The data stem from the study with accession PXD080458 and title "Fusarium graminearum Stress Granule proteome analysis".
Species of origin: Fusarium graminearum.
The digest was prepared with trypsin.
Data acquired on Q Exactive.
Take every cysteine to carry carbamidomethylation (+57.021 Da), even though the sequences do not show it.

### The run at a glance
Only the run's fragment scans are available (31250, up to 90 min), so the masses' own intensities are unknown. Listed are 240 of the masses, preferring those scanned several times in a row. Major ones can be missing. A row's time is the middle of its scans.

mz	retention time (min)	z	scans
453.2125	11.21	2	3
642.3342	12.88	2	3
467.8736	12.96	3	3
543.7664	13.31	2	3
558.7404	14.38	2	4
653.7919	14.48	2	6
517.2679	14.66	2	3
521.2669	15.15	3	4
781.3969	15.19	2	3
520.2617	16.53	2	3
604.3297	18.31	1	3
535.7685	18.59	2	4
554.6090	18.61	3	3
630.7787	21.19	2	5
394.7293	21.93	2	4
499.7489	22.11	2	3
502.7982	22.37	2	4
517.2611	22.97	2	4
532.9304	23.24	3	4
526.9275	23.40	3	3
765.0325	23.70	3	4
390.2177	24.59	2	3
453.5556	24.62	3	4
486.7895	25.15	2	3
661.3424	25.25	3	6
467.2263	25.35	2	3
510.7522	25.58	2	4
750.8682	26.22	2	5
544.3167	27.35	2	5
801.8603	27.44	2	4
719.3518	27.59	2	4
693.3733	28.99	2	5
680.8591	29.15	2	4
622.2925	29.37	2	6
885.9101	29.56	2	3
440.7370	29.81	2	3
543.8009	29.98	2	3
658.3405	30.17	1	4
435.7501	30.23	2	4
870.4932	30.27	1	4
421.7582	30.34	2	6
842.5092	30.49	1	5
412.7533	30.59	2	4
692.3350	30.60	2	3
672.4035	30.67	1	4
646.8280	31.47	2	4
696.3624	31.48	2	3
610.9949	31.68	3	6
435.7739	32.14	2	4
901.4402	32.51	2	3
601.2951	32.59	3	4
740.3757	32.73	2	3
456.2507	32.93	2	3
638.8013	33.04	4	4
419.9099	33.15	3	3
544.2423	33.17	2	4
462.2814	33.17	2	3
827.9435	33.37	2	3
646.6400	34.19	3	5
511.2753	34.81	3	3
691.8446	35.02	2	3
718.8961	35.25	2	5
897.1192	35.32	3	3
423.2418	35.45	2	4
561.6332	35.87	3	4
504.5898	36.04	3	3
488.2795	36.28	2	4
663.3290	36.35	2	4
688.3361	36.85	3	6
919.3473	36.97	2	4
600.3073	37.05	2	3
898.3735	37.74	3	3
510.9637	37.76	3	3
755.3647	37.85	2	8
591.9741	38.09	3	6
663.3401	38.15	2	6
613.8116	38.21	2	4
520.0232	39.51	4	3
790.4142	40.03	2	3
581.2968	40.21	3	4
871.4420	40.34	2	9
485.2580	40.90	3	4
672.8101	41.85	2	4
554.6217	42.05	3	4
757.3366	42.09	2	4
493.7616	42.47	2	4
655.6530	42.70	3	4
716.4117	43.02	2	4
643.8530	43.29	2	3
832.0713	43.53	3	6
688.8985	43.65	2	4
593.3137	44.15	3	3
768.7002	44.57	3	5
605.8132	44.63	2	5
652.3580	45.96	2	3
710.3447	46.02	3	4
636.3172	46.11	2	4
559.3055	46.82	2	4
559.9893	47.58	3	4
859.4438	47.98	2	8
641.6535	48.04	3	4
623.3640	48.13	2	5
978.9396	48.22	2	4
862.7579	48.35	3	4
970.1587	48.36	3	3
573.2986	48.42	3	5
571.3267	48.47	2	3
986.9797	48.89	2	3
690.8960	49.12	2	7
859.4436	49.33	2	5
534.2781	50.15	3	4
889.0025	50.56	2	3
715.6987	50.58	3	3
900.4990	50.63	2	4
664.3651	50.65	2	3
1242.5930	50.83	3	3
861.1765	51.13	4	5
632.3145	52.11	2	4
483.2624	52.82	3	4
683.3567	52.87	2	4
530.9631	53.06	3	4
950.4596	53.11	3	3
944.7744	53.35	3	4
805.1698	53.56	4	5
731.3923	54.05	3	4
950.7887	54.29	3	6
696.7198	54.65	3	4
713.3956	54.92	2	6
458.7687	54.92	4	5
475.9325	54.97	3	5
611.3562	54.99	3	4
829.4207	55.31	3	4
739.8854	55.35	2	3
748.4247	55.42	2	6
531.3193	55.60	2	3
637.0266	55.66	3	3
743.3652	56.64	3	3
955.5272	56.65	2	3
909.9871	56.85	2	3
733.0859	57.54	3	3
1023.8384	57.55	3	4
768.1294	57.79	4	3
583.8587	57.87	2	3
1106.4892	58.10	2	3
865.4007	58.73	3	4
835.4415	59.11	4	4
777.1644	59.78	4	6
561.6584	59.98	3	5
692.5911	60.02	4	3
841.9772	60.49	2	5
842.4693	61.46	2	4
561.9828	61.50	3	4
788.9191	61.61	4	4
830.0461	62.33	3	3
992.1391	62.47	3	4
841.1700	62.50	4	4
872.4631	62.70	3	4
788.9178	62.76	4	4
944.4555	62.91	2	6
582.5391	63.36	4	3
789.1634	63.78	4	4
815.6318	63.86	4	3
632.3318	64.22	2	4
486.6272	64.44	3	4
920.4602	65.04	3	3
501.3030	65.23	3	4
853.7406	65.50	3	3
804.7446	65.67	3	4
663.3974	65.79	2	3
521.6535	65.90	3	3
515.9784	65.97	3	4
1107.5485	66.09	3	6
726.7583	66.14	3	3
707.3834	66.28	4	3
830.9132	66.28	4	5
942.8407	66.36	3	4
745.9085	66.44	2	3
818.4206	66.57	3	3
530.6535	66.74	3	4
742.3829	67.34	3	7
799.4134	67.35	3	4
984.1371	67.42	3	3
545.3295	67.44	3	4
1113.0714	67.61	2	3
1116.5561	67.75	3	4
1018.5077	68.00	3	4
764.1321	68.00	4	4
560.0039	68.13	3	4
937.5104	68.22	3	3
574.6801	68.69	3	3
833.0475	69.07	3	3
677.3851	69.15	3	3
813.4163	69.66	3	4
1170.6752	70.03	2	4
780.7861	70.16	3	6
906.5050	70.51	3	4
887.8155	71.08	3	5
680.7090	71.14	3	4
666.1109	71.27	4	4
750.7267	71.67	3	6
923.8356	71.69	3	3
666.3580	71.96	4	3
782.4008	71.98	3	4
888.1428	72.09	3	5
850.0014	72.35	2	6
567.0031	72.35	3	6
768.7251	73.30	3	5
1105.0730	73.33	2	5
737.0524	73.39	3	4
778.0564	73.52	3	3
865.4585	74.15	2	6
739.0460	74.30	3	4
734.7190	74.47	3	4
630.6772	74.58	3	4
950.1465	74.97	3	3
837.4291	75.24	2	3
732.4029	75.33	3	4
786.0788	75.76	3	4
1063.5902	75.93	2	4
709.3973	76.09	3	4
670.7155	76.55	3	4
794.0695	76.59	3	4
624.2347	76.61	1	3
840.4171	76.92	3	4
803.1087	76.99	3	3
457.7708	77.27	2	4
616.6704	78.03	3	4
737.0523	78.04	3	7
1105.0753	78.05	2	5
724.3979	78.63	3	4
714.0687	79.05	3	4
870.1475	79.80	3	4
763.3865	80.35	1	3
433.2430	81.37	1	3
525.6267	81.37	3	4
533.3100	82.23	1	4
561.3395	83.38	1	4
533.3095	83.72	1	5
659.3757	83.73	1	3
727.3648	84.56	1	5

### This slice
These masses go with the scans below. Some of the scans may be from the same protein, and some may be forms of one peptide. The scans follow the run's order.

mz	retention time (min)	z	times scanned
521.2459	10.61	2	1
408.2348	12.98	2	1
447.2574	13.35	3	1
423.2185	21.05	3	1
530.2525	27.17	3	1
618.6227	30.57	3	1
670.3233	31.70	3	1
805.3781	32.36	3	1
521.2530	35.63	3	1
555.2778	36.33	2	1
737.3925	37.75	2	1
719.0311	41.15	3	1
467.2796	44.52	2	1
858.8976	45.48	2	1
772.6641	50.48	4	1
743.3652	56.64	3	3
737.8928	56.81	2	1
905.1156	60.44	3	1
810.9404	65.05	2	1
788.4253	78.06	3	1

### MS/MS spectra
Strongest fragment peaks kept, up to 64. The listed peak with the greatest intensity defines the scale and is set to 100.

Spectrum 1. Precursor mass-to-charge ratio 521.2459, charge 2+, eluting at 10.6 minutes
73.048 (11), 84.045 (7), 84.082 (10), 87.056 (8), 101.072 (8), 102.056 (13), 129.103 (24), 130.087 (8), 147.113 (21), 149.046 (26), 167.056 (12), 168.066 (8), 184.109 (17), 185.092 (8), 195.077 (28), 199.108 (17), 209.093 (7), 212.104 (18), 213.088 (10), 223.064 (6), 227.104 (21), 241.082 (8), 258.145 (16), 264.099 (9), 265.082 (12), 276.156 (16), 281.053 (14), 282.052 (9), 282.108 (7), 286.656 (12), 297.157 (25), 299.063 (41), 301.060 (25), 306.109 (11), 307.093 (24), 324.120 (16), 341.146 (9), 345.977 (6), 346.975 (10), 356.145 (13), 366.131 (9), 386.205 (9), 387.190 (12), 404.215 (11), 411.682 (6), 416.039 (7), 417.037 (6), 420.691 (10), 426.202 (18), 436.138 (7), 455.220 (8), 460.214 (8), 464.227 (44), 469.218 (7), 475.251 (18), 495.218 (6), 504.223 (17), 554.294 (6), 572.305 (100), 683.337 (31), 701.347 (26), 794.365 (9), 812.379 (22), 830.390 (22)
Marked peaks: 147.113 (y(1) +K), 276.156 (y(2) +E), 404.215 (y(3) +Q), 475.251 (y(4) +A), 572.305 (y(5) +P), 286.656 (y(5)++), 701.347 (y(6) +E), 830.390 (y(7) +E), 464.227 (y(8)++ +P), 212.104 (b(2) +NP), 341.146 (b(3) +E), 129.103 (y(1)-H2O), 130.087 (y(1)-NH3), 258.145 (y(2)-H2O), 386.205 (y(3)-H2O), 387.190 (y(3)-NH3), 554.294 (y(5)-H2O), 683.337 (y(6)-H2O), 812.379 (y(7)-H2O), 455.220 (y(8)-H2O++), 195.077 (b(2)-NH3), 324.120 (b(3)-NH3), 87.056 (a(1)), 184.109 (a(2)), 199.108 (int(PE-CO)), 209.093 (int(PE-H2O)), 227.104 (int(PE)), 297.157 (int(PAQ)), 356.145 (int(PEE)), 426.202 (int(EPAQ)), 84.045 (immonium E-H2O), 84.082 (immonium K-NH3), 101.072 (immonium Q), 102.056 (immonium E)
Candidate: NPEEPAQEK (prob. 0.99)
From: Major facilitator superfamily transporter (FUG_LOCUS179081, A0A2H3GPJ4, Gibberella zeae)

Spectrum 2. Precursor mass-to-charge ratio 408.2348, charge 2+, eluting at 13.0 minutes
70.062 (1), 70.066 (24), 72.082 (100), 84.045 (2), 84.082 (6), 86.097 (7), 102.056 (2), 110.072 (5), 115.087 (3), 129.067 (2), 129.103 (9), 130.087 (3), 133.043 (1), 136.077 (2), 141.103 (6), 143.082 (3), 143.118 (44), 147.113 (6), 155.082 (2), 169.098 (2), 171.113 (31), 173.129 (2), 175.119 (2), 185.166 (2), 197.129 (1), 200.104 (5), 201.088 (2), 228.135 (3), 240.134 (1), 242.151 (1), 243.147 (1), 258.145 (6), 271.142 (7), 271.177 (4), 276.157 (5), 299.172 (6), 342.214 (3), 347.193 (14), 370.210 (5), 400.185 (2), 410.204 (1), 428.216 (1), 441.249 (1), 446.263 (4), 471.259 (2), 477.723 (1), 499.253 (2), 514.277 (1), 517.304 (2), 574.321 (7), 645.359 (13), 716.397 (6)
Marked peaks: 147.113 (y(1) +K), 276.157 (y(2) +E), 347.193 (y(3) +A), 446.263 (y(4) +V), 517.304 (y(5) +A), 574.321 (y(6) +G), 645.359 (y(7) +A), 716.397 (y(8) +A), 171.113 (b(2) +VA), 242.151 (b(3) +A), 299.172 (b(4) +G), 370.210 (b(5) +A), 129.103 (y(1)-H2O), 130.087 (y(1)-NH3), 258.145 (y(2)-H2O), 143.118 (a(2)), 271.177 (a(4)), 342.214 (a(5)), 115.087 (int(AA-CO)), 129.067 (int(AG)), 143.082 (int(AA)), 200.104 (int(AAG)), 201.088 (int(AE)), 228.135 (int(GAV)), 271.142 (int(AAGA)), 72.082 (immonium V), 84.045 (immonium E-H2O), 84.082 (immonium K-NH3), 102.056 (immonium E)
Candidate: VAAGAVAEK (prob. 0.99)
From: chorismate synthase (FUG_LOCUS55162, A0A2H3G7P0, Gibberella zeae)

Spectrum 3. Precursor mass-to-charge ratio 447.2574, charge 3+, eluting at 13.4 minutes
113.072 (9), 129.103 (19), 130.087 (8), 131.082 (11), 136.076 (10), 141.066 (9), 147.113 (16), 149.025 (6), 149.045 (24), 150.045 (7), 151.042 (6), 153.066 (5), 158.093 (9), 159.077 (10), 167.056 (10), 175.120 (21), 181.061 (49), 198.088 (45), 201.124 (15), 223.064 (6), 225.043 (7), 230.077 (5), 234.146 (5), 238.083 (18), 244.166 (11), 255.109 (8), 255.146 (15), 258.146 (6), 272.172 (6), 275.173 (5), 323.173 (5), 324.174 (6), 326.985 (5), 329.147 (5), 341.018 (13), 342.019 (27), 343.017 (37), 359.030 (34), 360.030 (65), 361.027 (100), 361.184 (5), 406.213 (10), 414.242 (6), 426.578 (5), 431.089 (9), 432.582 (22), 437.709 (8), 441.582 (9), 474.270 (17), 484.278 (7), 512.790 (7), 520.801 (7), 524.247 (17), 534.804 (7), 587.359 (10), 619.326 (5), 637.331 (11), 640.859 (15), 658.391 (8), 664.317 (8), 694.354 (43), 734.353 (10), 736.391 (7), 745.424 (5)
Marked peaks: 175.120 (y(1) +R), 272.172 (y(2) +P), 474.270 (y(4) +TT), 587.359 (y(5) +I), 658.391 (y(6) +A), 745.424 (y(7) +S), 234.146 (b(4)++), 484.278 (b(9)++), 534.804 (b(10)++ +T), 158.093 (y(1)-NH3), 255.146 (y(2)-NH3), 736.391 (b(7)-NH3), 441.582 (precursor-NH3+++)
Candidate: RRPGQSAITTPR (prob. 0.90)
From: chorismate synthase (FUG_LOCUS55162, A0A2H3G7P0, Gibberella zeae)

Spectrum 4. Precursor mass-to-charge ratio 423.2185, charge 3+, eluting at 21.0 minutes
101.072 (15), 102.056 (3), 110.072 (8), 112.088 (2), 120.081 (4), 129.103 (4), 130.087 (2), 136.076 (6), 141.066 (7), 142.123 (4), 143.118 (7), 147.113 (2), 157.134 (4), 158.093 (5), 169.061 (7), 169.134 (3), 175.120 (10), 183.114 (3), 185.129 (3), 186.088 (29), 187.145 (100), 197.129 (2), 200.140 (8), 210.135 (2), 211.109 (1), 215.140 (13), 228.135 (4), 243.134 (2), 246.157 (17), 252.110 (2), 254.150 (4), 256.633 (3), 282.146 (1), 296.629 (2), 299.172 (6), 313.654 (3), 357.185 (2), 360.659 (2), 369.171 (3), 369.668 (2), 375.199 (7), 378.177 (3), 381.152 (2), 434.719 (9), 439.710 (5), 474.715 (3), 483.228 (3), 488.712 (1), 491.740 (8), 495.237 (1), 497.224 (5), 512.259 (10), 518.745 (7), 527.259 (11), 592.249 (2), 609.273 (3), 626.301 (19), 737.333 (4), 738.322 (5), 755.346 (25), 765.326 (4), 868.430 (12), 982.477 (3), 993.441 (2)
Marked peaks: 175.120 (y(1) +R), 246.157 (y(2) +A), 375.199 (y(3) +E), 512.259 (y(4) +H), 256.633 (y(4)++), 626.301 (y(5) +N), 313.654 (y(5)++), 755.346 (y(6) +E), 378.177 (y(6)++), 868.430 (y(7) +L), 434.719 (y(7)++), 982.477 (y(8) +N), 491.740 (y(8)++), 527.259 (y(9)++ +A), 215.140 (b(2) +TL), 158.093 (y(1)-NH3), 357.185 (y(3)-H2O), 495.237 (y(4)-NH3), 609.273 (y(5)-NH3), 737.333 (y(6)-H2O), 738.322 (y(6)-NH3), 369.171 (y(6)-H2O++), 369.668 (y(6)-NH3++), 483.228 (y(8)-NH3++), 518.745 (y(9)-NH3++), 197.129 (b(2)-H2O), 187.145 (a(2)), 157.134 (int(LA-CO)), 185.129 (int(LA)), 186.088 (int(AN)), 200.140 (int(NL-CO)), 228.135 (int(NL)), 243.134 (int(LE)), 252.110 (int(NH)), 299.172 (int(LAN)), 381.152 (int(ENH)), 102.056 (immonium E), 110.072 (immonium H), 112.088 (immonium R-NH3)
Candidate: TLANLENHEAR (prob. 0.99)
From: Major facilitator superfamily transporter (FUG_LOCUS179081, A0A2H3GPJ4, Gibberella zeae)

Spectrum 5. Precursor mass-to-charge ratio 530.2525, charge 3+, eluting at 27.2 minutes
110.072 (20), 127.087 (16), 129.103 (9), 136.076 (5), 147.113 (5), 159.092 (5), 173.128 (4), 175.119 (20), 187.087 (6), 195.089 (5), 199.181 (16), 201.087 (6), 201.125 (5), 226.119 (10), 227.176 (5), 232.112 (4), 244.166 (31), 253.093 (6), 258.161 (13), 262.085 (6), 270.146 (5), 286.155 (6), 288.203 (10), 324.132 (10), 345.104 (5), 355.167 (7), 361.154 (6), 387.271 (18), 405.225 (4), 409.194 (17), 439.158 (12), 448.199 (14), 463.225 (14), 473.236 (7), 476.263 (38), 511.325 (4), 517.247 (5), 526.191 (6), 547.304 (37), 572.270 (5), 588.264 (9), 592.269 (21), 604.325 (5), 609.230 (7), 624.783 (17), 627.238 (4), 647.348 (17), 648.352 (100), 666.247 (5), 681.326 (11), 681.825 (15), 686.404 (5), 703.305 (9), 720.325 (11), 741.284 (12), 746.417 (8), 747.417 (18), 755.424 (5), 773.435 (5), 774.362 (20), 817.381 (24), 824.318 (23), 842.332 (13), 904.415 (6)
Marked peaks: 175.119 (y(1) +R), 288.203 (y(2) +I), 387.271 (y(3) +V), 547.304 (y(4) +C), 648.352 (y(5) +T), 747.417 (y(6) +V), 324.132 (b(3) +DAH), 439.158 (b(4) +D), 526.191 (b(5) +S), 627.238 (b(6) +T), 741.284 (b(8) +GG), 842.332 (b(9) +T), 609.230 (b(6)-H2O), 666.247 (b(7)-H2O), 824.318 (b(9)-H2O), 173.128 (int(TV-CO)), 201.125 (int(TV)), 253.093 (int(HD)), 262.085 (int(TC)), 361.154 (int(VTC)), 110.072 (immonium H)
Candidate: DAHDSTGGTVTCVIR (prob. 0.99)
From: chorismate synthase (FUG_LOCUS55162, A0A2H3G7P0, Gibberella zeae)
Likely also present: HGPLAPLSPQEGSGSR/3 at m/z 530.61, with 195.089 (b(2)), 405.225 (b(4)), 463.225 (y(5)), 476.263 (b(5)), 592.269 (y(6)), 686.404 (b(7)), 720.325 (y(7)), 773.435 (b(8)), 817.381 (y(8)), 904.415 (y(9))

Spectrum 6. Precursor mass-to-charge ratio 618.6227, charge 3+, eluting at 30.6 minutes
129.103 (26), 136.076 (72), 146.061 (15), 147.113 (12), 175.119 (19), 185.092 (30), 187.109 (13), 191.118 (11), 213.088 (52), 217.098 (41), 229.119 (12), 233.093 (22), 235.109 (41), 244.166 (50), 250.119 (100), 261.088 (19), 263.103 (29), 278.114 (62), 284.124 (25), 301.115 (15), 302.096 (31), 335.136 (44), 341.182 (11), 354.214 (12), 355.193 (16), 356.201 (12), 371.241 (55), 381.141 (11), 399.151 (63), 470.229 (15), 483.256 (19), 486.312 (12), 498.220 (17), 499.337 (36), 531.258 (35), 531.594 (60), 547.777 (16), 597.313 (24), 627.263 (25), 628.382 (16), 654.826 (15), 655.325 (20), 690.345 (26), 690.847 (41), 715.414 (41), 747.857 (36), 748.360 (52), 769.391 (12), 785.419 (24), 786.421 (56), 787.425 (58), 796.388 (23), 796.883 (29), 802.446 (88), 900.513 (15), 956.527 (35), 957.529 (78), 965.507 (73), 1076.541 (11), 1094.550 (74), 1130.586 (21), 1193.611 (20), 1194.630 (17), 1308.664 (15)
Marked peaks: 175.119 (y(1) +R), 371.241 (y(3) +PV), 499.337 (y(4) +K), 628.382 (y(5) +E), 715.414 (y(6) +S), 802.446 (y(7) +S), 965.507 (y(8) +Y), 483.256 (y(8)++), 1094.550 (y(9) +E), 547.777 (y(9)++), 1193.611 (y(10) +V), 597.313 (y(10)++), 654.826 (y(11)++ +D), 690.345 (y(12)++ +A), 747.857 (y(13)++ +D), 796.388 (y(14)++ +P), 531.258 (y(14)+++), 263.103 (b(2) +FD), 354.214 (y(3)-NH3), 785.419 (y(7)-NH3), 1076.541 (y(9)-H2O), 235.109 (a(2)), 284.124 (int(PDA)), 302.096 (int(DAD)), 399.151 (int(DPDA)), 498.220 (int(PDADV)), 627.263 (int(PDADVE)), 136.076 (immonium Y), 531.594 (y(14)+++ isotope), 655.325 (y(11)++ isotope), 690.847 (y(12)++ isotope), 748.360 (y(13)++ isotope), 796.883 (y(14)++ isotope)
Candidate: FDPDADVEYSSEKPVR (prob. 0.99)
From: Major facilitator superfamily transporter (FUG_LOCUS179081, A0A2H3GPJ4, Gibberella zeae)

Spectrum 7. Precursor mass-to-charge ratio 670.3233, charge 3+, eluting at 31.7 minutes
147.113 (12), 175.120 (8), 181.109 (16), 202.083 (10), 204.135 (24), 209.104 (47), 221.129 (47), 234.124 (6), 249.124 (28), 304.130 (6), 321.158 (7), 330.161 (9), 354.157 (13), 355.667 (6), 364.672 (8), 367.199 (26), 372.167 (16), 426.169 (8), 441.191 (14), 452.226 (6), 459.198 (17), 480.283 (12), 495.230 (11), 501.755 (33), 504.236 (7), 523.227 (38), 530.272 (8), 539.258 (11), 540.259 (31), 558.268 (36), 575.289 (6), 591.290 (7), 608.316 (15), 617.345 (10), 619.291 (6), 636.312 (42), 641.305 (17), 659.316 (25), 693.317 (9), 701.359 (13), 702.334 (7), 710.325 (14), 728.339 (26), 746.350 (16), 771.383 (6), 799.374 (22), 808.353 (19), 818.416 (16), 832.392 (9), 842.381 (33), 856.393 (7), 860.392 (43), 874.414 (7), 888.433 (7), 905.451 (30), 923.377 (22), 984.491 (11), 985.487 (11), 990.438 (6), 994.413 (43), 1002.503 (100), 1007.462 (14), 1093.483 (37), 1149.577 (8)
Marked peaks: 147.113 (y(1) +K), 204.135 (y(2) +G), 367.199 (y(3) +Y), 480.283 (y(4) +I), 617.345 (y(5) +H), 818.416 (y(7) +SN), 905.451 (y(8) +S), 1002.503 (y(9) +P), 501.755 (y(9)++), 1149.577 (y(10) +F), 575.289 (y(10)++), 209.104 (b(2) +HA), 372.167 (b(3) +Y), 459.198 (b(4) +S), 558.268 (b(5) +V), 659.316 (b(6) +T), 330.161 (b(6)++), 746.350 (b(7) +S), 860.392 (b(8) +N), 1007.462 (b(9) +F), 504.236 (b(9)++), 984.491 (y(9)-H2O), 354.157 (b(3)-H2O), 441.191 (b(4)-H2O), 540.259 (b(5)-H2O), 641.305 (b(6)-H2O), 321.158 (b(6)-H2O++), 728.339 (b(7)-H2O), 364.672 (b(7)-H2O++), 842.381 (b(8)-H2O), 990.438 (b(9)-NH3), 495.230 (b(9)-H2O++), 181.109 (a(2)), 530.272 (a(5)), 832.392 (a(8)), 202.083 (int(SN)), 452.226 (int(SNHI)), 523.227 (int(PSSNH)), 636.312 (int(PSSNHI)), 985.487 (y(9)-H2O isotope)
Candidate: HAYSVTSNFPSSNHIYGK (prob. 0.99)
From: Major facilitator superfamily transporter (FUG_LOCUS179081, A0A2H3GPJ4, Gibberella zeae)

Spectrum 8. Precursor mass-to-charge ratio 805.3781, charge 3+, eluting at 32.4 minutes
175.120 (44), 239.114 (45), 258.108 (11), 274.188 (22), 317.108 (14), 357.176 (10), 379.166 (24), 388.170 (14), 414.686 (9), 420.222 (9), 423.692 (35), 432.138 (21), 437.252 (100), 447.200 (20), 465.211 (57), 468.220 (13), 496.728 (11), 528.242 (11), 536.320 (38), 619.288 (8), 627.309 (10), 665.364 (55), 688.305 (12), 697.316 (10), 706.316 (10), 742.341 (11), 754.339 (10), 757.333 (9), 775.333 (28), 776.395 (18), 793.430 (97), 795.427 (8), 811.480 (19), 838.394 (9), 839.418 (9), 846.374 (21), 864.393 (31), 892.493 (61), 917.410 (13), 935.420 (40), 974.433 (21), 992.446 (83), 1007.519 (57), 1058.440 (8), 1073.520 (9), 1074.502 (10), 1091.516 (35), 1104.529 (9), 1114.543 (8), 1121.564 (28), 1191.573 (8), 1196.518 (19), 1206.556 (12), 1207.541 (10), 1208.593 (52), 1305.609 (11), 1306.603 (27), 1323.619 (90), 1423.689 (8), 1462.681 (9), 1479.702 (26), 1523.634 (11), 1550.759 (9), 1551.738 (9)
Marked peaks: 175.120 (y(1) +R), 274.188 (y(2) +V), 437.252 (y(3) +Y), 536.320 (y(4) +V), 665.364 (y(5) +E), 793.430 (y(6) +Q), 892.493 (y(7) +V), 1007.519 (y(8) +D), 1121.564 (y(9) +N), 1208.593 (y(10) +S), 1323.619 (y(11) +D), 1479.702 (y(13) +GV), 1550.759 (y(14) +A), 239.114 (b(2) +HT), 465.211 (b(4) +PE), 619.288 (b(6) +PG), 706.316 (b(7) +S), 864.393 (b(9) +SA), 935.420 (b(10) +A), 468.220 (b(10)++), 992.446 (b(11) +G), 496.728 (b(11)++), 1091.516 (b(12) +V), 1206.556 (b(13) +D), 420.222 (y(3)-NH3), 776.395 (y(6)-NH3), 1104.529 (y(9)-NH3), 1191.573 (y(10)-NH3), 1305.609 (y(11)-H2O), 1306.603 (y(11)-NH3), 1462.681 (y(13)-NH3), 447.200 (b(4)-H2O), 688.305 (b(7)-H2O), 775.333 (b(8)-H2O), 388.170 (b(8)-H2O++), 846.374 (b(9)-H2O), 423.692 (b(9)-H2O++), 917.410 (b(10)-H2O), 974.433 (b(11)-H2O), 258.108 (int(QE)), 317.108 (int(DSN)), 357.176 (int(VQE)), 432.138 (int(DSND))
Candidate: HTPEPGSSAAGVDSNDVQEVYVR (prob. 0.99)
From: 37S ribosomal protein rsm22 (MDCFG202_LOCUS358354, A0A9N8WU83, Gibberella zeae)

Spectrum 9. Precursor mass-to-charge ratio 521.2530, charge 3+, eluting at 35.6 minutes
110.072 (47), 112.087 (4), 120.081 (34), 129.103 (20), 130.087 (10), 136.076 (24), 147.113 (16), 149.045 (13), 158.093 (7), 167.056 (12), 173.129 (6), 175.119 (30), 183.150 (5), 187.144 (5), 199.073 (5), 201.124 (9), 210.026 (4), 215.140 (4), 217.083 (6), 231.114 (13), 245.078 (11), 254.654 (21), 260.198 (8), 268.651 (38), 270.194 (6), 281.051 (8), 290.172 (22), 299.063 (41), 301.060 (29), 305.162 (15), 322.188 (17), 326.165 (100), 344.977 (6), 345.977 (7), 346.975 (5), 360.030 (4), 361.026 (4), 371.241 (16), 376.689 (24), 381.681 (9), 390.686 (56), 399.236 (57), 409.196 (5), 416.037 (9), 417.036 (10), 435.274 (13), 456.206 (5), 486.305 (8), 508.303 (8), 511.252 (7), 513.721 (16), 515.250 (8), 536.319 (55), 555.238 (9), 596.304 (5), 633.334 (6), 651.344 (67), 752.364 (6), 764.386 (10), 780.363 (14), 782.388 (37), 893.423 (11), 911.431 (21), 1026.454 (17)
Marked peaks: 175.119 (y(1) +R), 322.188 (y(2) +F), 435.274 (y(3) +I), 536.319 (y(4) +T), 651.344 (y(5) +D), 782.388 (y(6) +M), 911.431 (y(7) +E), 1026.454 (y(8) +D), 270.194 (b(2) +RL), 399.236 (b(3) +E), 268.651 (b(4)++ +H), 326.165 (b(5)++ +D), 780.363 (b(6) +E), 390.686 (b(6)++), 456.206 (b(7)++ +M), 513.721 (b(8)++ +D), 158.093 (y(1)-NH3), 305.162 (y(2)-NH3), 633.334 (y(5)-H2O), 893.423 (y(7)-H2O), 381.681 (b(6)-H2O++), 555.238 (b(9)-H2O++), 371.241 (a(3)), 515.250 (precursor-H2O+++), 187.144 (int(TI-CO)), 199.073 (int(DT-H2O)), 215.140 (int(TI)), 217.083 (int(DT)), 245.078 (int(DE)), 110.072 (immonium H), 112.087 (immonium R-NH3), 120.081 (immonium F)
Candidate: RLEHDEMDTIFR (prob. 0.99)
From: 37S ribosomal protein rsm22 (MDCFG202_LOCUS358354, A0A9N8WU83, Gibberella zeae)

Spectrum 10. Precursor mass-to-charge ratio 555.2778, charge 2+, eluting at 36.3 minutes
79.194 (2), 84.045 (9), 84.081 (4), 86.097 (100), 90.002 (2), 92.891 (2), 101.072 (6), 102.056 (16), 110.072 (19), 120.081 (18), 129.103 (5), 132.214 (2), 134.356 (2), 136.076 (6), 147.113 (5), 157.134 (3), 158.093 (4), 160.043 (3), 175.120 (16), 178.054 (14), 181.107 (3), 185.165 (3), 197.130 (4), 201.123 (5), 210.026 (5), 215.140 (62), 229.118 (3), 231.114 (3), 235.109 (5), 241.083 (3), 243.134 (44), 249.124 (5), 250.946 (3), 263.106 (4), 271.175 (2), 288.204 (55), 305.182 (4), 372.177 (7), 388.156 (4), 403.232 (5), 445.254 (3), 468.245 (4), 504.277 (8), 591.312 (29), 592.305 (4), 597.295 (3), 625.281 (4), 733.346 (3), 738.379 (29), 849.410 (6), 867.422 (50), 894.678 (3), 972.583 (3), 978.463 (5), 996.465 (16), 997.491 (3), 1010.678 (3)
Marked peaks: 175.120 (y(1) +R), 288.204 (y(2) +L), 403.232 (y(3) +D), 504.277 (y(4) +T), 591.312 (y(5) +S), 738.379 (y(6) +F), 867.422 (y(7) +E), 996.465 (y(8) +E), 243.134 (b(2) +LE), 372.177 (b(3) +E), 158.093 (y(1)-NH3), 271.175 (y(2)-NH3), 849.410 (y(7)-H2O), 978.463 (y(8)-H2O), 215.140 (a(2)), 201.123 (int(DL-CO)), 229.118 (int(DL)), 235.109 (int(FS)), 84.045 (immonium E-H2O), 86.097 (immonium L/I), 102.056 (immonium E), 120.081 (immonium F)
Candidate: LEEFSTDLR (prob. 0.99)
From: Major facilitator superfamily transporter (FUG_LOCUS179081, A0A2H3GPJ4, Gibberella zeae)

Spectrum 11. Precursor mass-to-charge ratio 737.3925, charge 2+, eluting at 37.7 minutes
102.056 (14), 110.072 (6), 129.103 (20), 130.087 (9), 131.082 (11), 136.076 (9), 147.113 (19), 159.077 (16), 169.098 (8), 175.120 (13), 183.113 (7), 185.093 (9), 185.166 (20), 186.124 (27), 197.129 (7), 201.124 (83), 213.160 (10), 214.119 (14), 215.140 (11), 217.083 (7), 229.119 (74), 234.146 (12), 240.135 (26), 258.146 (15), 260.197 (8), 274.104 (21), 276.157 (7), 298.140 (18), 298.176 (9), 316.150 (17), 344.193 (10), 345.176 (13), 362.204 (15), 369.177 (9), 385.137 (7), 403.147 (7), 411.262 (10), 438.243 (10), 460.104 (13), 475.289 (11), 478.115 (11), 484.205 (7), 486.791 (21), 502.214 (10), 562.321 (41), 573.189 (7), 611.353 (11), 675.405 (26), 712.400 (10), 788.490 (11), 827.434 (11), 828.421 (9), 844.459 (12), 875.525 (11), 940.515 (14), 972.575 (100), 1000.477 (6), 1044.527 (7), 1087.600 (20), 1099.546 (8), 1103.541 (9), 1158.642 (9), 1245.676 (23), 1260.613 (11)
Marked peaks: 147.113 (y(1) +K), 234.146 (y(2) +S), 362.204 (y(3) +Q), 475.289 (y(4) +I), 562.321 (y(5) +S), 675.405 (y(6) +I), 788.490 (y(7) +L), 875.525 (y(8) +S), 972.575 (y(9) +P), 486.791 (y(9)++), 1087.600 (y(10) +D), 1158.642 (y(11) +A), 1245.676 (y(12) +S), 229.119 (b(2) +VE), 316.150 (b(3) +S), 502.214 (b(5) +AD), 129.103 (y(1)-H2O), 130.087 (y(1)-NH3), 344.193 (y(3)-H2O), 345.176 (y(3)-NH3), 298.140 (b(3)-H2O), 369.177 (b(4)-H2O), 484.205 (b(5)-H2O), 201.124 (a(2)), 131.082 (int(SA-CO)), 159.077 (int(SA)), 185.093 (int(PS)), 217.083 (int(ES)), 274.104 (int(SAD)), 298.176 (int(PSL)), 403.147 (int(ESAD)), 411.262 (int(PSLI)), 102.056 (immonium E)
Candidate: VESADPSLISIQSK (prob. 0.99)
From: 37S ribosomal protein rsm22 (MDCFG202_LOCUS358354, A0A9N8WU83, Gibberella zeae)

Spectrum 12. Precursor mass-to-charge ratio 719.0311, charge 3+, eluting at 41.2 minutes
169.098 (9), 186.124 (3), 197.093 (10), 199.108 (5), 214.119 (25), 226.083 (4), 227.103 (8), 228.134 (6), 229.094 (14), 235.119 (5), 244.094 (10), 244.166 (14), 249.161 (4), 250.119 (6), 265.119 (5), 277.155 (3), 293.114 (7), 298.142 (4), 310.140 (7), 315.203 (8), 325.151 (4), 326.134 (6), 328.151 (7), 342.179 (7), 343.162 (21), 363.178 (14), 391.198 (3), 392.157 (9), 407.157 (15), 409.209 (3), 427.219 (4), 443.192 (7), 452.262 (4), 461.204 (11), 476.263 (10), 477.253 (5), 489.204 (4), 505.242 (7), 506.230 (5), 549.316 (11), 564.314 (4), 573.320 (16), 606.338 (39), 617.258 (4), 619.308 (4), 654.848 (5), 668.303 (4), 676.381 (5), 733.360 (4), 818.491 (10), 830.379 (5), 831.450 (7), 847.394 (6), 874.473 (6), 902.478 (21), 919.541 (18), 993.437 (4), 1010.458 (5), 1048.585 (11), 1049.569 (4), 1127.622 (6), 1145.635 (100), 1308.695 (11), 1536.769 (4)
Marked peaks: 244.166 (y(2) +PK), 315.203 (y(3) +A), 452.262 (y(4) +H), 549.316 (y(5) +P), 606.338 (y(6) +G), 818.491 (y(8) +VI), 919.541 (y(9) +T), 1048.585 (y(10) +E), 1145.635 (y(11) +P), 573.320 (y(11)++), 1308.695 (y(12) +Y), 654.848 (y(12)++), 1536.769 (y(14) +NN), 214.119 (b(2) +VN), 343.162 (b(3) +E), 506.230 (b(4) +Y), 619.308 (b(5) +L), 733.360 (b(6) +N), 847.394 (b(7) +N), 1010.458 (b(8) +Y), 1127.622 (y(11)-H2O), 564.314 (y(11)-H2O++), 197.093 (b(2)-NH3), 325.151 (b(3)-H2O), 326.134 (b(3)-NH3), 489.204 (b(4)-NH3), 830.379 (b(7)-NH3), 993.437 (b(8)-NH3), 186.124 (a(2)), 169.098 (int(AP)), 199.108 (int(PE-CO)), 226.083 (int(NE-H2O)), 227.103 (int(PE)), 228.134 (int(LN)), 229.094 (int(NN)), 235.119 (int(PH)), 244.094 (int(NE)), 249.161 (int(YL-CO)), 265.119 (int(EY-CO)), 277.155 (int(YL)), 293.114 (int(EY)), 310.140 (int(PET-H2O)), 328.151 (int(PET)), 342.179 (int(LNN)), 363.178 (int(GPHA)), 391.198 (int(YLN)), 392.157 (int(NNY)), 407.157 (int(NEY)), 427.219 (int(PETV)), 505.242 (int(YLNN))
Candidate: VNEYLNNYPETVIGPHAPK (prob. 0.99)
From: Major facilitator superfamily transporter (FUG_LOCUS179081, A0A2H3GPJ4, Gibberella zeae)

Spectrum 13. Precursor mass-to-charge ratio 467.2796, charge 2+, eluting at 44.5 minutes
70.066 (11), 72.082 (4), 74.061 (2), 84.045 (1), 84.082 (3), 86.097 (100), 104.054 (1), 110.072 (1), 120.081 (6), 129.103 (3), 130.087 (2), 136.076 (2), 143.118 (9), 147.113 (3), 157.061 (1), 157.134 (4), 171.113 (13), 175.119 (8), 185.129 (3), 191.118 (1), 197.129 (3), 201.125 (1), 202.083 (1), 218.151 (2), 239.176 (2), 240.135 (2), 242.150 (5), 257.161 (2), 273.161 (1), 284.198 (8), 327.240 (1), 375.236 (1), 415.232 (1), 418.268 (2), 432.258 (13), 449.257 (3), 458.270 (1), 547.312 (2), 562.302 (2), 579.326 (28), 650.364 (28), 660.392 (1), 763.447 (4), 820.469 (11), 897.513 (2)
Marked peaks: 175.119 (y(1) +R), 375.236 (y(3) +TV), 432.258 (y(4) +G), 579.326 (y(5) +F), 650.364 (y(6) +A), 763.447 (y(7) +L), 820.469 (y(8) +G), 171.113 (b(2) +LG), 284.198 (b(3) +L), 257.161 (y(2)-NH3), 415.232 (y(4)-NH3), 562.302 (y(5)-NH3), 143.118 (a(2)), 157.134 (int(LA-CO)), 185.129 (int(LA)), 201.125 (int(TV)), 242.150 (int(GLA)), 72.082 (immonium V), 74.061 (immonium T), 86.097 (immonium L/I), 120.081 (immonium F)
Candidate: LGLAFGTVR (prob. 0.99)
From: 37S ribosomal protein rsm22 (MDCFG202_LOCUS358354, A0A9N8WU83, Gibberella zeae)

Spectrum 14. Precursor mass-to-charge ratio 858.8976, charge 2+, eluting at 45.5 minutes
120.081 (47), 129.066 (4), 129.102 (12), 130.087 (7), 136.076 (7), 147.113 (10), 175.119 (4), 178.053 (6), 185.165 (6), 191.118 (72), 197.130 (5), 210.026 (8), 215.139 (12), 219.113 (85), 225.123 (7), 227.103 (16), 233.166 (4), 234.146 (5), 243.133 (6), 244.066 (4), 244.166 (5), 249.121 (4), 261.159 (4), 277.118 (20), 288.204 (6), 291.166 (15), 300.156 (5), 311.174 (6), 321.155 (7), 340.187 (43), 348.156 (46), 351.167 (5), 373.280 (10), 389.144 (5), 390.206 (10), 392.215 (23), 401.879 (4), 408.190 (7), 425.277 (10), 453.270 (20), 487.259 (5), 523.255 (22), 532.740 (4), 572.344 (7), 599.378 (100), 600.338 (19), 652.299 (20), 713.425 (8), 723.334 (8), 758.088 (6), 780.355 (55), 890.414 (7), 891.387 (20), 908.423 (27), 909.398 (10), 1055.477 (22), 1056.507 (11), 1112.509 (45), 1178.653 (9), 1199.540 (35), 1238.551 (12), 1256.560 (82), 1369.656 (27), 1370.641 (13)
Marked peaks: 147.113 (y(1) +K), 234.146 (y(2) +S), 291.166 (y(3) +G), 392.215 (y(4) +T), 523.255 (y(5) +M), 652.299 (y(6) +E), 723.334 (y(7) +A), 780.355 (y(8) +G), 908.423 (y(9) +Q), 1055.477 (y(10) +F), 1112.509 (y(11) +G), 1199.540 (y(12) +S), 1256.560 (y(13) +G), 1369.656 (y(14) +L), 219.113 (b(2) +AF), 348.156 (b(3) +E), 129.102 (y(1)-H2O), 130.087 (y(1)-NH3), 890.414 (y(9)-H2O), 891.387 (y(9)-NH3), 1238.551 (y(13)-H2O), 191.118 (a(2)), 129.066 (int(GA)), 215.139 (int(EL-CO)), 225.123 (int(EL-H2O)), 243.133 (int(EL)), 249.121 (int(FE-CO)), 277.118 (int(FE)), 300.156 (int(ELG)), 390.206 (int(FEL)), 120.081 (immonium F)
Candidate: AFELGSGFQGAEMTGSK (prob. 0.99)
From: chorismate synthase (FUG_LOCUS55162, A0A2H3G7P0, Gibberella zeae)

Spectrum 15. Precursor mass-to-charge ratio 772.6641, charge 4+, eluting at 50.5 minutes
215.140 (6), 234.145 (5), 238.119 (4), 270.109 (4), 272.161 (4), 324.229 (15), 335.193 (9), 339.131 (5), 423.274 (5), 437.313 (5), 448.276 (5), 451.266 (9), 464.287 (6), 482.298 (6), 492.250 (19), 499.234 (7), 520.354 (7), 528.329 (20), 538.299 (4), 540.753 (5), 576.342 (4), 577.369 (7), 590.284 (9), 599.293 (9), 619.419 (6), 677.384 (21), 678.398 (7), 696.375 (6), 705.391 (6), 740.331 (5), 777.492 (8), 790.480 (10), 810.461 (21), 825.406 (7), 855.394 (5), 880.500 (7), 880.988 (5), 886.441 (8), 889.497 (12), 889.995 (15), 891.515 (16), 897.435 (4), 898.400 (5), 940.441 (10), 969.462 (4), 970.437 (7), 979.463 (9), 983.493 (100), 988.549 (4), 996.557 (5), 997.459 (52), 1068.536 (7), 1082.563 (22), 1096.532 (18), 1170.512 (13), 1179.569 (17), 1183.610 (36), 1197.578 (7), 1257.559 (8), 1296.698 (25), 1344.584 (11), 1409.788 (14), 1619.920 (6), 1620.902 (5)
Marked peaks: 528.329 (y(4)), 886.441 (y(7) +NED), 983.493 (y(8) +P), 492.250 (y(8)++), 1082.563 (y(9) +V), 1183.610 (y(10) +T), 1296.698 (y(11) +L), 1409.788 (y(12) +L), 705.391 (y(12)++), 1619.920 (y(14) +PI), 810.461 (y(14)++), 889.497 (y(16)++ +GT), 996.557 (y(18)++ +TL), 451.266 (b(4)), 538.299 (b(5) +S), 696.375 (b(7) +GT), 825.406 (b(8) +E), 940.441 (b(9) +D), 997.459 (b(10) +G), 499.234 (b(10)++), 1096.532 (b(11) +V), 1197.578 (b(12) +T), 599.293 (b(12)++), 880.988 (y(16)-NH3++), 1179.569 (b(12)-H2O), 590.284 (b(12)-H2O++), 423.274 (a(4)), 969.462 (a(10)), 1068.536 (a(11)), 215.140 (int(TI)), 272.161 (int(TLG)), 324.229 (int(PIL)), 437.313 (int(PILL)), 740.331 (int(PNEDQR)), 889.995 (y(16)++ isotope)
Candidate: VTIHSGTEDGVTLGTPILLTVPNEDQRPK (prob. 0.99)
From: chorismate synthase (FUG_LOCUS55162, A0A2H3G7P0, Gibberella zeae)

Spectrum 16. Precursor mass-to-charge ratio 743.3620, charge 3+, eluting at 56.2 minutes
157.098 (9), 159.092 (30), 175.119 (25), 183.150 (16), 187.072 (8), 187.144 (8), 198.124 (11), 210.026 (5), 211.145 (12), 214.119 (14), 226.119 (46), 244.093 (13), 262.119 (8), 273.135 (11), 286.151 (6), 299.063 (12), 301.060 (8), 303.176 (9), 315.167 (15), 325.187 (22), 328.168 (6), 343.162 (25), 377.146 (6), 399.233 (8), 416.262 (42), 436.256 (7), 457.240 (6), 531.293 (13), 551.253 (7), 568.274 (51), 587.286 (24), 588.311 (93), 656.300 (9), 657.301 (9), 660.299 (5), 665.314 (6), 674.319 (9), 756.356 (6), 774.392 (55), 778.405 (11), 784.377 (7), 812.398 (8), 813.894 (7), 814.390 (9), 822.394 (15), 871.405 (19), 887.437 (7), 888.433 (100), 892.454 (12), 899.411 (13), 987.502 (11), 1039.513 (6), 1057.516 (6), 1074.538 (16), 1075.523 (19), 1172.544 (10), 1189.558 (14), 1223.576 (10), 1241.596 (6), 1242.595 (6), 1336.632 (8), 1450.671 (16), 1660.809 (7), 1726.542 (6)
Marked peaks: 175.119 (y(1) +R), 303.176 (y(2) +Q), 416.262 (y(3) +L), 531.293 (y(4) +D), 588.311 (y(5) +G), 774.392 (y(6) +W), 888.433 (y(7) +N), 987.502 (y(8) +V), 1074.538 (y(9) +S), 1189.558 (y(10) +D), 1336.632 (y(11) +F), 1450.671 (y(12) +N), 1660.809 (y(14) +PL), 157.098 (b(2) +VG), 214.119 (b(3) +G), 343.162 (b(4) +E), 568.274 (b(6) +PQ), 778.405 (b(8) +PL), 892.454 (b(9) +N), 1039.513 (b(10) +F), 286.151 (y(2)-NH3), 399.233 (y(3)-NH3), 871.405 (y(7)-NH3), 1057.516 (y(9)-NH3), 1172.544 (y(10)-NH3), 660.299 (y(11)-NH3++), 822.394 (y(14)-NH3++), 551.253 (b(6)-NH3), 1223.576 (b(12)-H2O), 315.167 (a(4)), 183.150 (int(PL-CO)), 187.072 (int(GE)), 198.124 (int(PQ-CO)), 211.145 (int(PL)), 226.119 (int(PQ)), 244.093 (int(GGE)), 262.119 (int(NF)), 325.187 (int(PLN)), 377.146 (int(NFD)), 436.256 (int(PQPL)), 587.286 (int(PLNFD)), 674.319 (int(PLNFDS)), 159.092 (immonium W)
Candidate: VGGEPQPLNFDSVNWGDLQR (prob. 0.99)
From: Major facilitator superfamily transporter (FUG_LOCUS179081, A0A2H3GPJ4, Gibberella zeae)

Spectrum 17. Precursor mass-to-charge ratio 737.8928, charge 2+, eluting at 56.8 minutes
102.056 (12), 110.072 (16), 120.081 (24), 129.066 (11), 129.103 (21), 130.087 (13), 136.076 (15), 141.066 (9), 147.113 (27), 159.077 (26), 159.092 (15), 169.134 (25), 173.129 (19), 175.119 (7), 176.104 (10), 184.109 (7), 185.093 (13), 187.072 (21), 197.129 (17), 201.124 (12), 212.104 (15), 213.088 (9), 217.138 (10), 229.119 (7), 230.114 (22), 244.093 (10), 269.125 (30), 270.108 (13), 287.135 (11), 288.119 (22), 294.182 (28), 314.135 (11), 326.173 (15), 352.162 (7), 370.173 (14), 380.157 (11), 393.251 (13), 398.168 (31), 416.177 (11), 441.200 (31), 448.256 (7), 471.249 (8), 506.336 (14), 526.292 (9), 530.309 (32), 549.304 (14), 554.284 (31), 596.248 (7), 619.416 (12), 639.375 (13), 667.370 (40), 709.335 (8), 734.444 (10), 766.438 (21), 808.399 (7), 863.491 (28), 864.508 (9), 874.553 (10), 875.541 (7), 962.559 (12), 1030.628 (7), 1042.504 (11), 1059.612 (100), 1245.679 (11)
Marked peaks: 147.113 (y(1) +K), 294.182 (y(2) +F), 393.251 (y(3) +V), 506.336 (y(4) +L), 619.416 (y(5) +L), 734.444 (y(6) +D), 863.491 (y(7) +E), 962.559 (y(8) +V), 1059.612 (y(9) +P), 530.309 (y(9)++), 1245.679 (y(11) +GE), 129.066 (b(2) +GA), 230.114 (b(3) +T), 287.135 (b(4) +G), 416.177 (b(5) +E), 129.103 (y(1)-H2O), 130.087 (y(1)-NH3), 212.104 (b(3)-H2O), 269.125 (b(4)-H2O), 398.168 (b(5)-H2O), 141.066 (int(TG-H2O)), 159.077 (int(TG)), 169.134 (int(PV-CO)), 187.072 (int(GE)), 197.129 (int(PV)), 201.124 (int(VE-CO)), 229.119 (int(VE)), 270.108 (int(TGE-H2O)), 288.119 (int(TGE)), 326.173 (int(EPV)), 441.200 (int(PVED)), 471.249 (int(EDLL)), 554.284 (int(PVEDL)), 667.370 (int(PVEDLL)), 102.056 (immonium E), 120.081 (immonium F)
Candidate: GATGEPVEDLLVFK (prob. 0.99)
From: Major facilitator superfamily transporter (FUG_LOCUS179081, A0A2H3GPJ4, Gibberella zeae)

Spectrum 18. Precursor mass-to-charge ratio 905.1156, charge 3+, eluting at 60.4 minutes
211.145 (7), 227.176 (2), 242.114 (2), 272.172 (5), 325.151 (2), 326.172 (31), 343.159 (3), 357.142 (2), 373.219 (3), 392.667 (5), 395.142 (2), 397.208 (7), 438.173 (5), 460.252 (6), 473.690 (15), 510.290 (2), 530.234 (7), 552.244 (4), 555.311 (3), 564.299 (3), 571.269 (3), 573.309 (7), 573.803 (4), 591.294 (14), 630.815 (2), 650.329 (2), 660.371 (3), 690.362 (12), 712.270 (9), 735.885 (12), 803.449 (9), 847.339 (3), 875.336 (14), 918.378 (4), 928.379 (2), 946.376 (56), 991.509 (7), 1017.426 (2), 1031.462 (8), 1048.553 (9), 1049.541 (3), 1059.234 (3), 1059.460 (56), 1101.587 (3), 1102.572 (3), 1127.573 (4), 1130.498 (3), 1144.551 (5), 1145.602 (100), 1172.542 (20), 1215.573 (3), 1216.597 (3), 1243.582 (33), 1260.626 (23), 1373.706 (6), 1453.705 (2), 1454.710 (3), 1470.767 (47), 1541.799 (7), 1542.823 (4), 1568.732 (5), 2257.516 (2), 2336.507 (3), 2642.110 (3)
Marked peaks: 272.172 (y(2) +PR), 373.219 (y(3) +T), 460.252 (y(4) +S), 591.294 (y(5) +M), 690.362 (y(6) +V), 803.449 (y(7) +L), 1048.553 (y(10) +GST), 1145.602 (y(11) +P), 573.309 (y(11)++), 1260.626 (y(12) +D), 630.815 (y(12)++), 1373.706 (y(13) +I), 1470.767 (y(14) +P), 735.885 (y(14)++), 1541.799 (y(15) +A), 552.244 (b(5)), 712.270 (b(6) +C), 875.336 (b(7) +Y), 438.173 (b(7)++), 946.376 (b(8) +A), 473.690 (b(8)++), 1059.460 (b(9) +L), 530.234 (b(9)++), 1172.542 (b(10) +L), 1243.582 (b(11) +A), 1453.705 (b(13) +PI), 1568.732 (b(14) +D), 564.299 (y(11)-H2O++), 847.339 (a(7)), 918.378 (a(8)), 1031.462 (a(9)), 1144.551 (a(10)), 211.145 (int(PI)), 227.176 (int(LL)), 242.114 (int(PGS)), 326.172 (int(PID)), 357.142 (int(DPGS)), 395.142 (int(CYA)), 397.208 (int(APID)), 555.311 (int(PGSTLV)), 1454.710 (b(13) isotope)
Candidate: HGLEDCYALLAPIDPGSTLVMSTPR (prob. 0.99)
From: 37S ribosomal protein rsm22 (MDCFG202_LOCUS358354, A0A9N8WU83, Gibberella zeae)

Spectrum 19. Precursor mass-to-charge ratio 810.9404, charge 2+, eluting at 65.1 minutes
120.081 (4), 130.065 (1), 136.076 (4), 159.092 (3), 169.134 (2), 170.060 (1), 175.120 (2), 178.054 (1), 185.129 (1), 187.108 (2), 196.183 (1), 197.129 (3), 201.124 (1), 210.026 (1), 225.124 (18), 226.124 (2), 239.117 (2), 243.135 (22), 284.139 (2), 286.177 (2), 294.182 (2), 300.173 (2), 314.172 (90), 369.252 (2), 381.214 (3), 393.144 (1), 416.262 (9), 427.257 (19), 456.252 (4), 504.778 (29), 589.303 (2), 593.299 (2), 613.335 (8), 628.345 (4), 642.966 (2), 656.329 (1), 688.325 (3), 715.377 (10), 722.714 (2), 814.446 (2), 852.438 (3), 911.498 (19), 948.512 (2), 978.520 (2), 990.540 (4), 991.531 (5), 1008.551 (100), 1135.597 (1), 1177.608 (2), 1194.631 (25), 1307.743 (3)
Marked peaks: 175.120 (y(1) +R), 416.262 (y(3) +QL), 628.345 (y(5) +PD), 715.377 (y(6) +S), 814.446 (y(7) +V), 911.498 (y(8) +P), 456.252 (y(8)++), 1008.551 (y(9) +P), 504.778 (y(9)++), 1194.631 (y(10) +W), 243.135 (b(2) +(+42.01)-SI), 314.172 (b(3) +A), 427.257 (b(4) +I), 613.335 (b(5) +W), 990.540 (y(9)-H2O), 991.531 (y(9)-NH3), 1177.608 (y(10)-NH3), 589.303 (y(10)-NH3++), 225.124 (b(2)-H2O), 286.177 (a(3)), 169.134 (int(PV-CO)), 185.129 (int(IA)), 187.108 (int(VS)), 197.129 (int(PV)), 284.139 (int(WP)), 294.182 (int(PPV)), 300.173 (int(IW)), 381.214 (int(PPVS)), 593.299 (int(PPVSPD)), 159.092 (immonium W)
Candidate: (+42.01)-SIAIWPPVSPDQLR (prob. 0.99)
From: 37S ribosomal protein rsm22 (MDCFG202_LOCUS358354, A0A9N8WU83, Gibberella zeae)

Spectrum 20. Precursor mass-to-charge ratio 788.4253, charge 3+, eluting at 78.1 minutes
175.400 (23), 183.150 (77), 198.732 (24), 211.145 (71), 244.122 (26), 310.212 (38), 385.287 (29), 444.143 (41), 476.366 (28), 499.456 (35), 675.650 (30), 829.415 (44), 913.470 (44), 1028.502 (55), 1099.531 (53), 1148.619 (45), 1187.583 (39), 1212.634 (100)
Marked peaks: 913.470 (y(8)), 1028.502 (y(9) +D), 1099.531 (y(10) +A), 1212.634 (y(11) +I), 1148.619 (y(11)-CH4SO), 310.212 (int(VPI))
Candidate: AVPIVEGMAALVIADAIM(+15.99)AQHAR (prob. 0.60)
From: chorismate synthase (FUG_LOCUS55162, A0A2H3G7P0, Gibberella zeae), if the peptide is right

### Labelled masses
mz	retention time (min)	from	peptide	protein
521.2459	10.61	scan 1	NPEEPAQEK	Major facilitator superfamily transporter (A0A2H3GPJ4)
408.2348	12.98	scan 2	VAAGAVAEK	chorismate synthase (A0A2H3G7P0)
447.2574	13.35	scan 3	RRPGQSAITTPR	chorismate synthase (A0A2H3G7P0)
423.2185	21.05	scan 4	TLANLENHEAR	Major facilitator superfamily transporter (A0A2H3GPJ4)
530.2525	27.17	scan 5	DAHDSTGGTVTCVIR	chorismate synthase (A0A2H3G7P0)
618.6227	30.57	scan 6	FDPDADVEYSSEKPVR	Major facilitator superfamily transporter (A0A2H3GPJ4)
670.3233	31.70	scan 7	HAYSVTSNFPSSNHIYGK	Major facilitator superfamily transporter (A0A2H3GPJ4)
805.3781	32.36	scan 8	HTPEPGSSAAGVDSNDVQEVYVR	37S ribosomal protein rsm22 (A0A9N8WU83)
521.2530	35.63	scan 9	RLEHDEMDTIFR	37S ribosomal protein rsm22 (A0A9N8WU83)
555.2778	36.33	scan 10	LEEFSTDLR	Major facilitator superfamily transporter (A0A2H3GPJ4)
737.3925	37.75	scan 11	VESADPSLISIQSK	37S ribosomal protein rsm22 (A0A9N8WU83)
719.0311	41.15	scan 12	VNEYLNNYPETVIGPHAPK	Major facilitator superfamily transporter (A0A2H3GPJ4)
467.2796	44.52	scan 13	LGLAFGTVR	37S ribosomal protein rsm22 (A0A9N8WU83)
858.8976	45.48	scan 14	AFELGSGFQGAEMTGSK	chorismate synthase (A0A2H3G7P0)
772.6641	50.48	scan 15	VTIHSGTEDGVTLGTPILLTVPNEDQRPK	chorismate synthase (A0A2H3G7P0)
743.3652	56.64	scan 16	VGGEPQPLNFDSVNWGDLQR	Major facilitator superfamily transporter (A0A2H3GPJ4)
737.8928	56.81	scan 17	GATGEPVEDLLVFK	Major facilitator superfamily transporter (A0A2H3GPJ4)
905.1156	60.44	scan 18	HGLEDCYALLAPIDPGSTLVMSTPR	37S ribosomal protein rsm22 (A0A9N8WU83)
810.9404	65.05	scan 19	(+42.01)-SIAIWPPVSPDQLR	37S ribosomal protein rsm22 (A0A9N8WU83)
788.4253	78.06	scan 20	AVPIVEGMAALVIADAIM(+15.99)AQHAR (uncertain)	chorismate synthase (A0A2H3G7P0), if the peptide is right

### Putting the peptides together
- Scans 1, 4, 6, 7, 10, 12, 16 and 17: 8 peptides of Major facilitator superfamily transporter (FUG_LOCUS179081, A0A2H3GPJ4, Gibberella zeae). These scans cover residues 139-192, 217-230, 273-292 and 309-336 of its 802 residues.
- Scans 2, 3, 5, 14 and 15: 5 peptides of chorismate synthase (FUG_LOCUS55162, A0A2H3G7P0, Gibberella zeae). These scans cover residues 46-57, 63-91, 135-143, 216-230 and 260-276 of its 395 residues. Scan 20 may belong here too.
- Scans 8, 9, 11, 13, 18 and 19: 6 peptides of 37S ribosomal protein rsm22 (MDCFG202_LOCUS358354, A0A9N8WU83, Gibberella zeae). These scans cover residues 2-15, 42-66, 244-264, 282-304 and 309-322 of its 345 residues.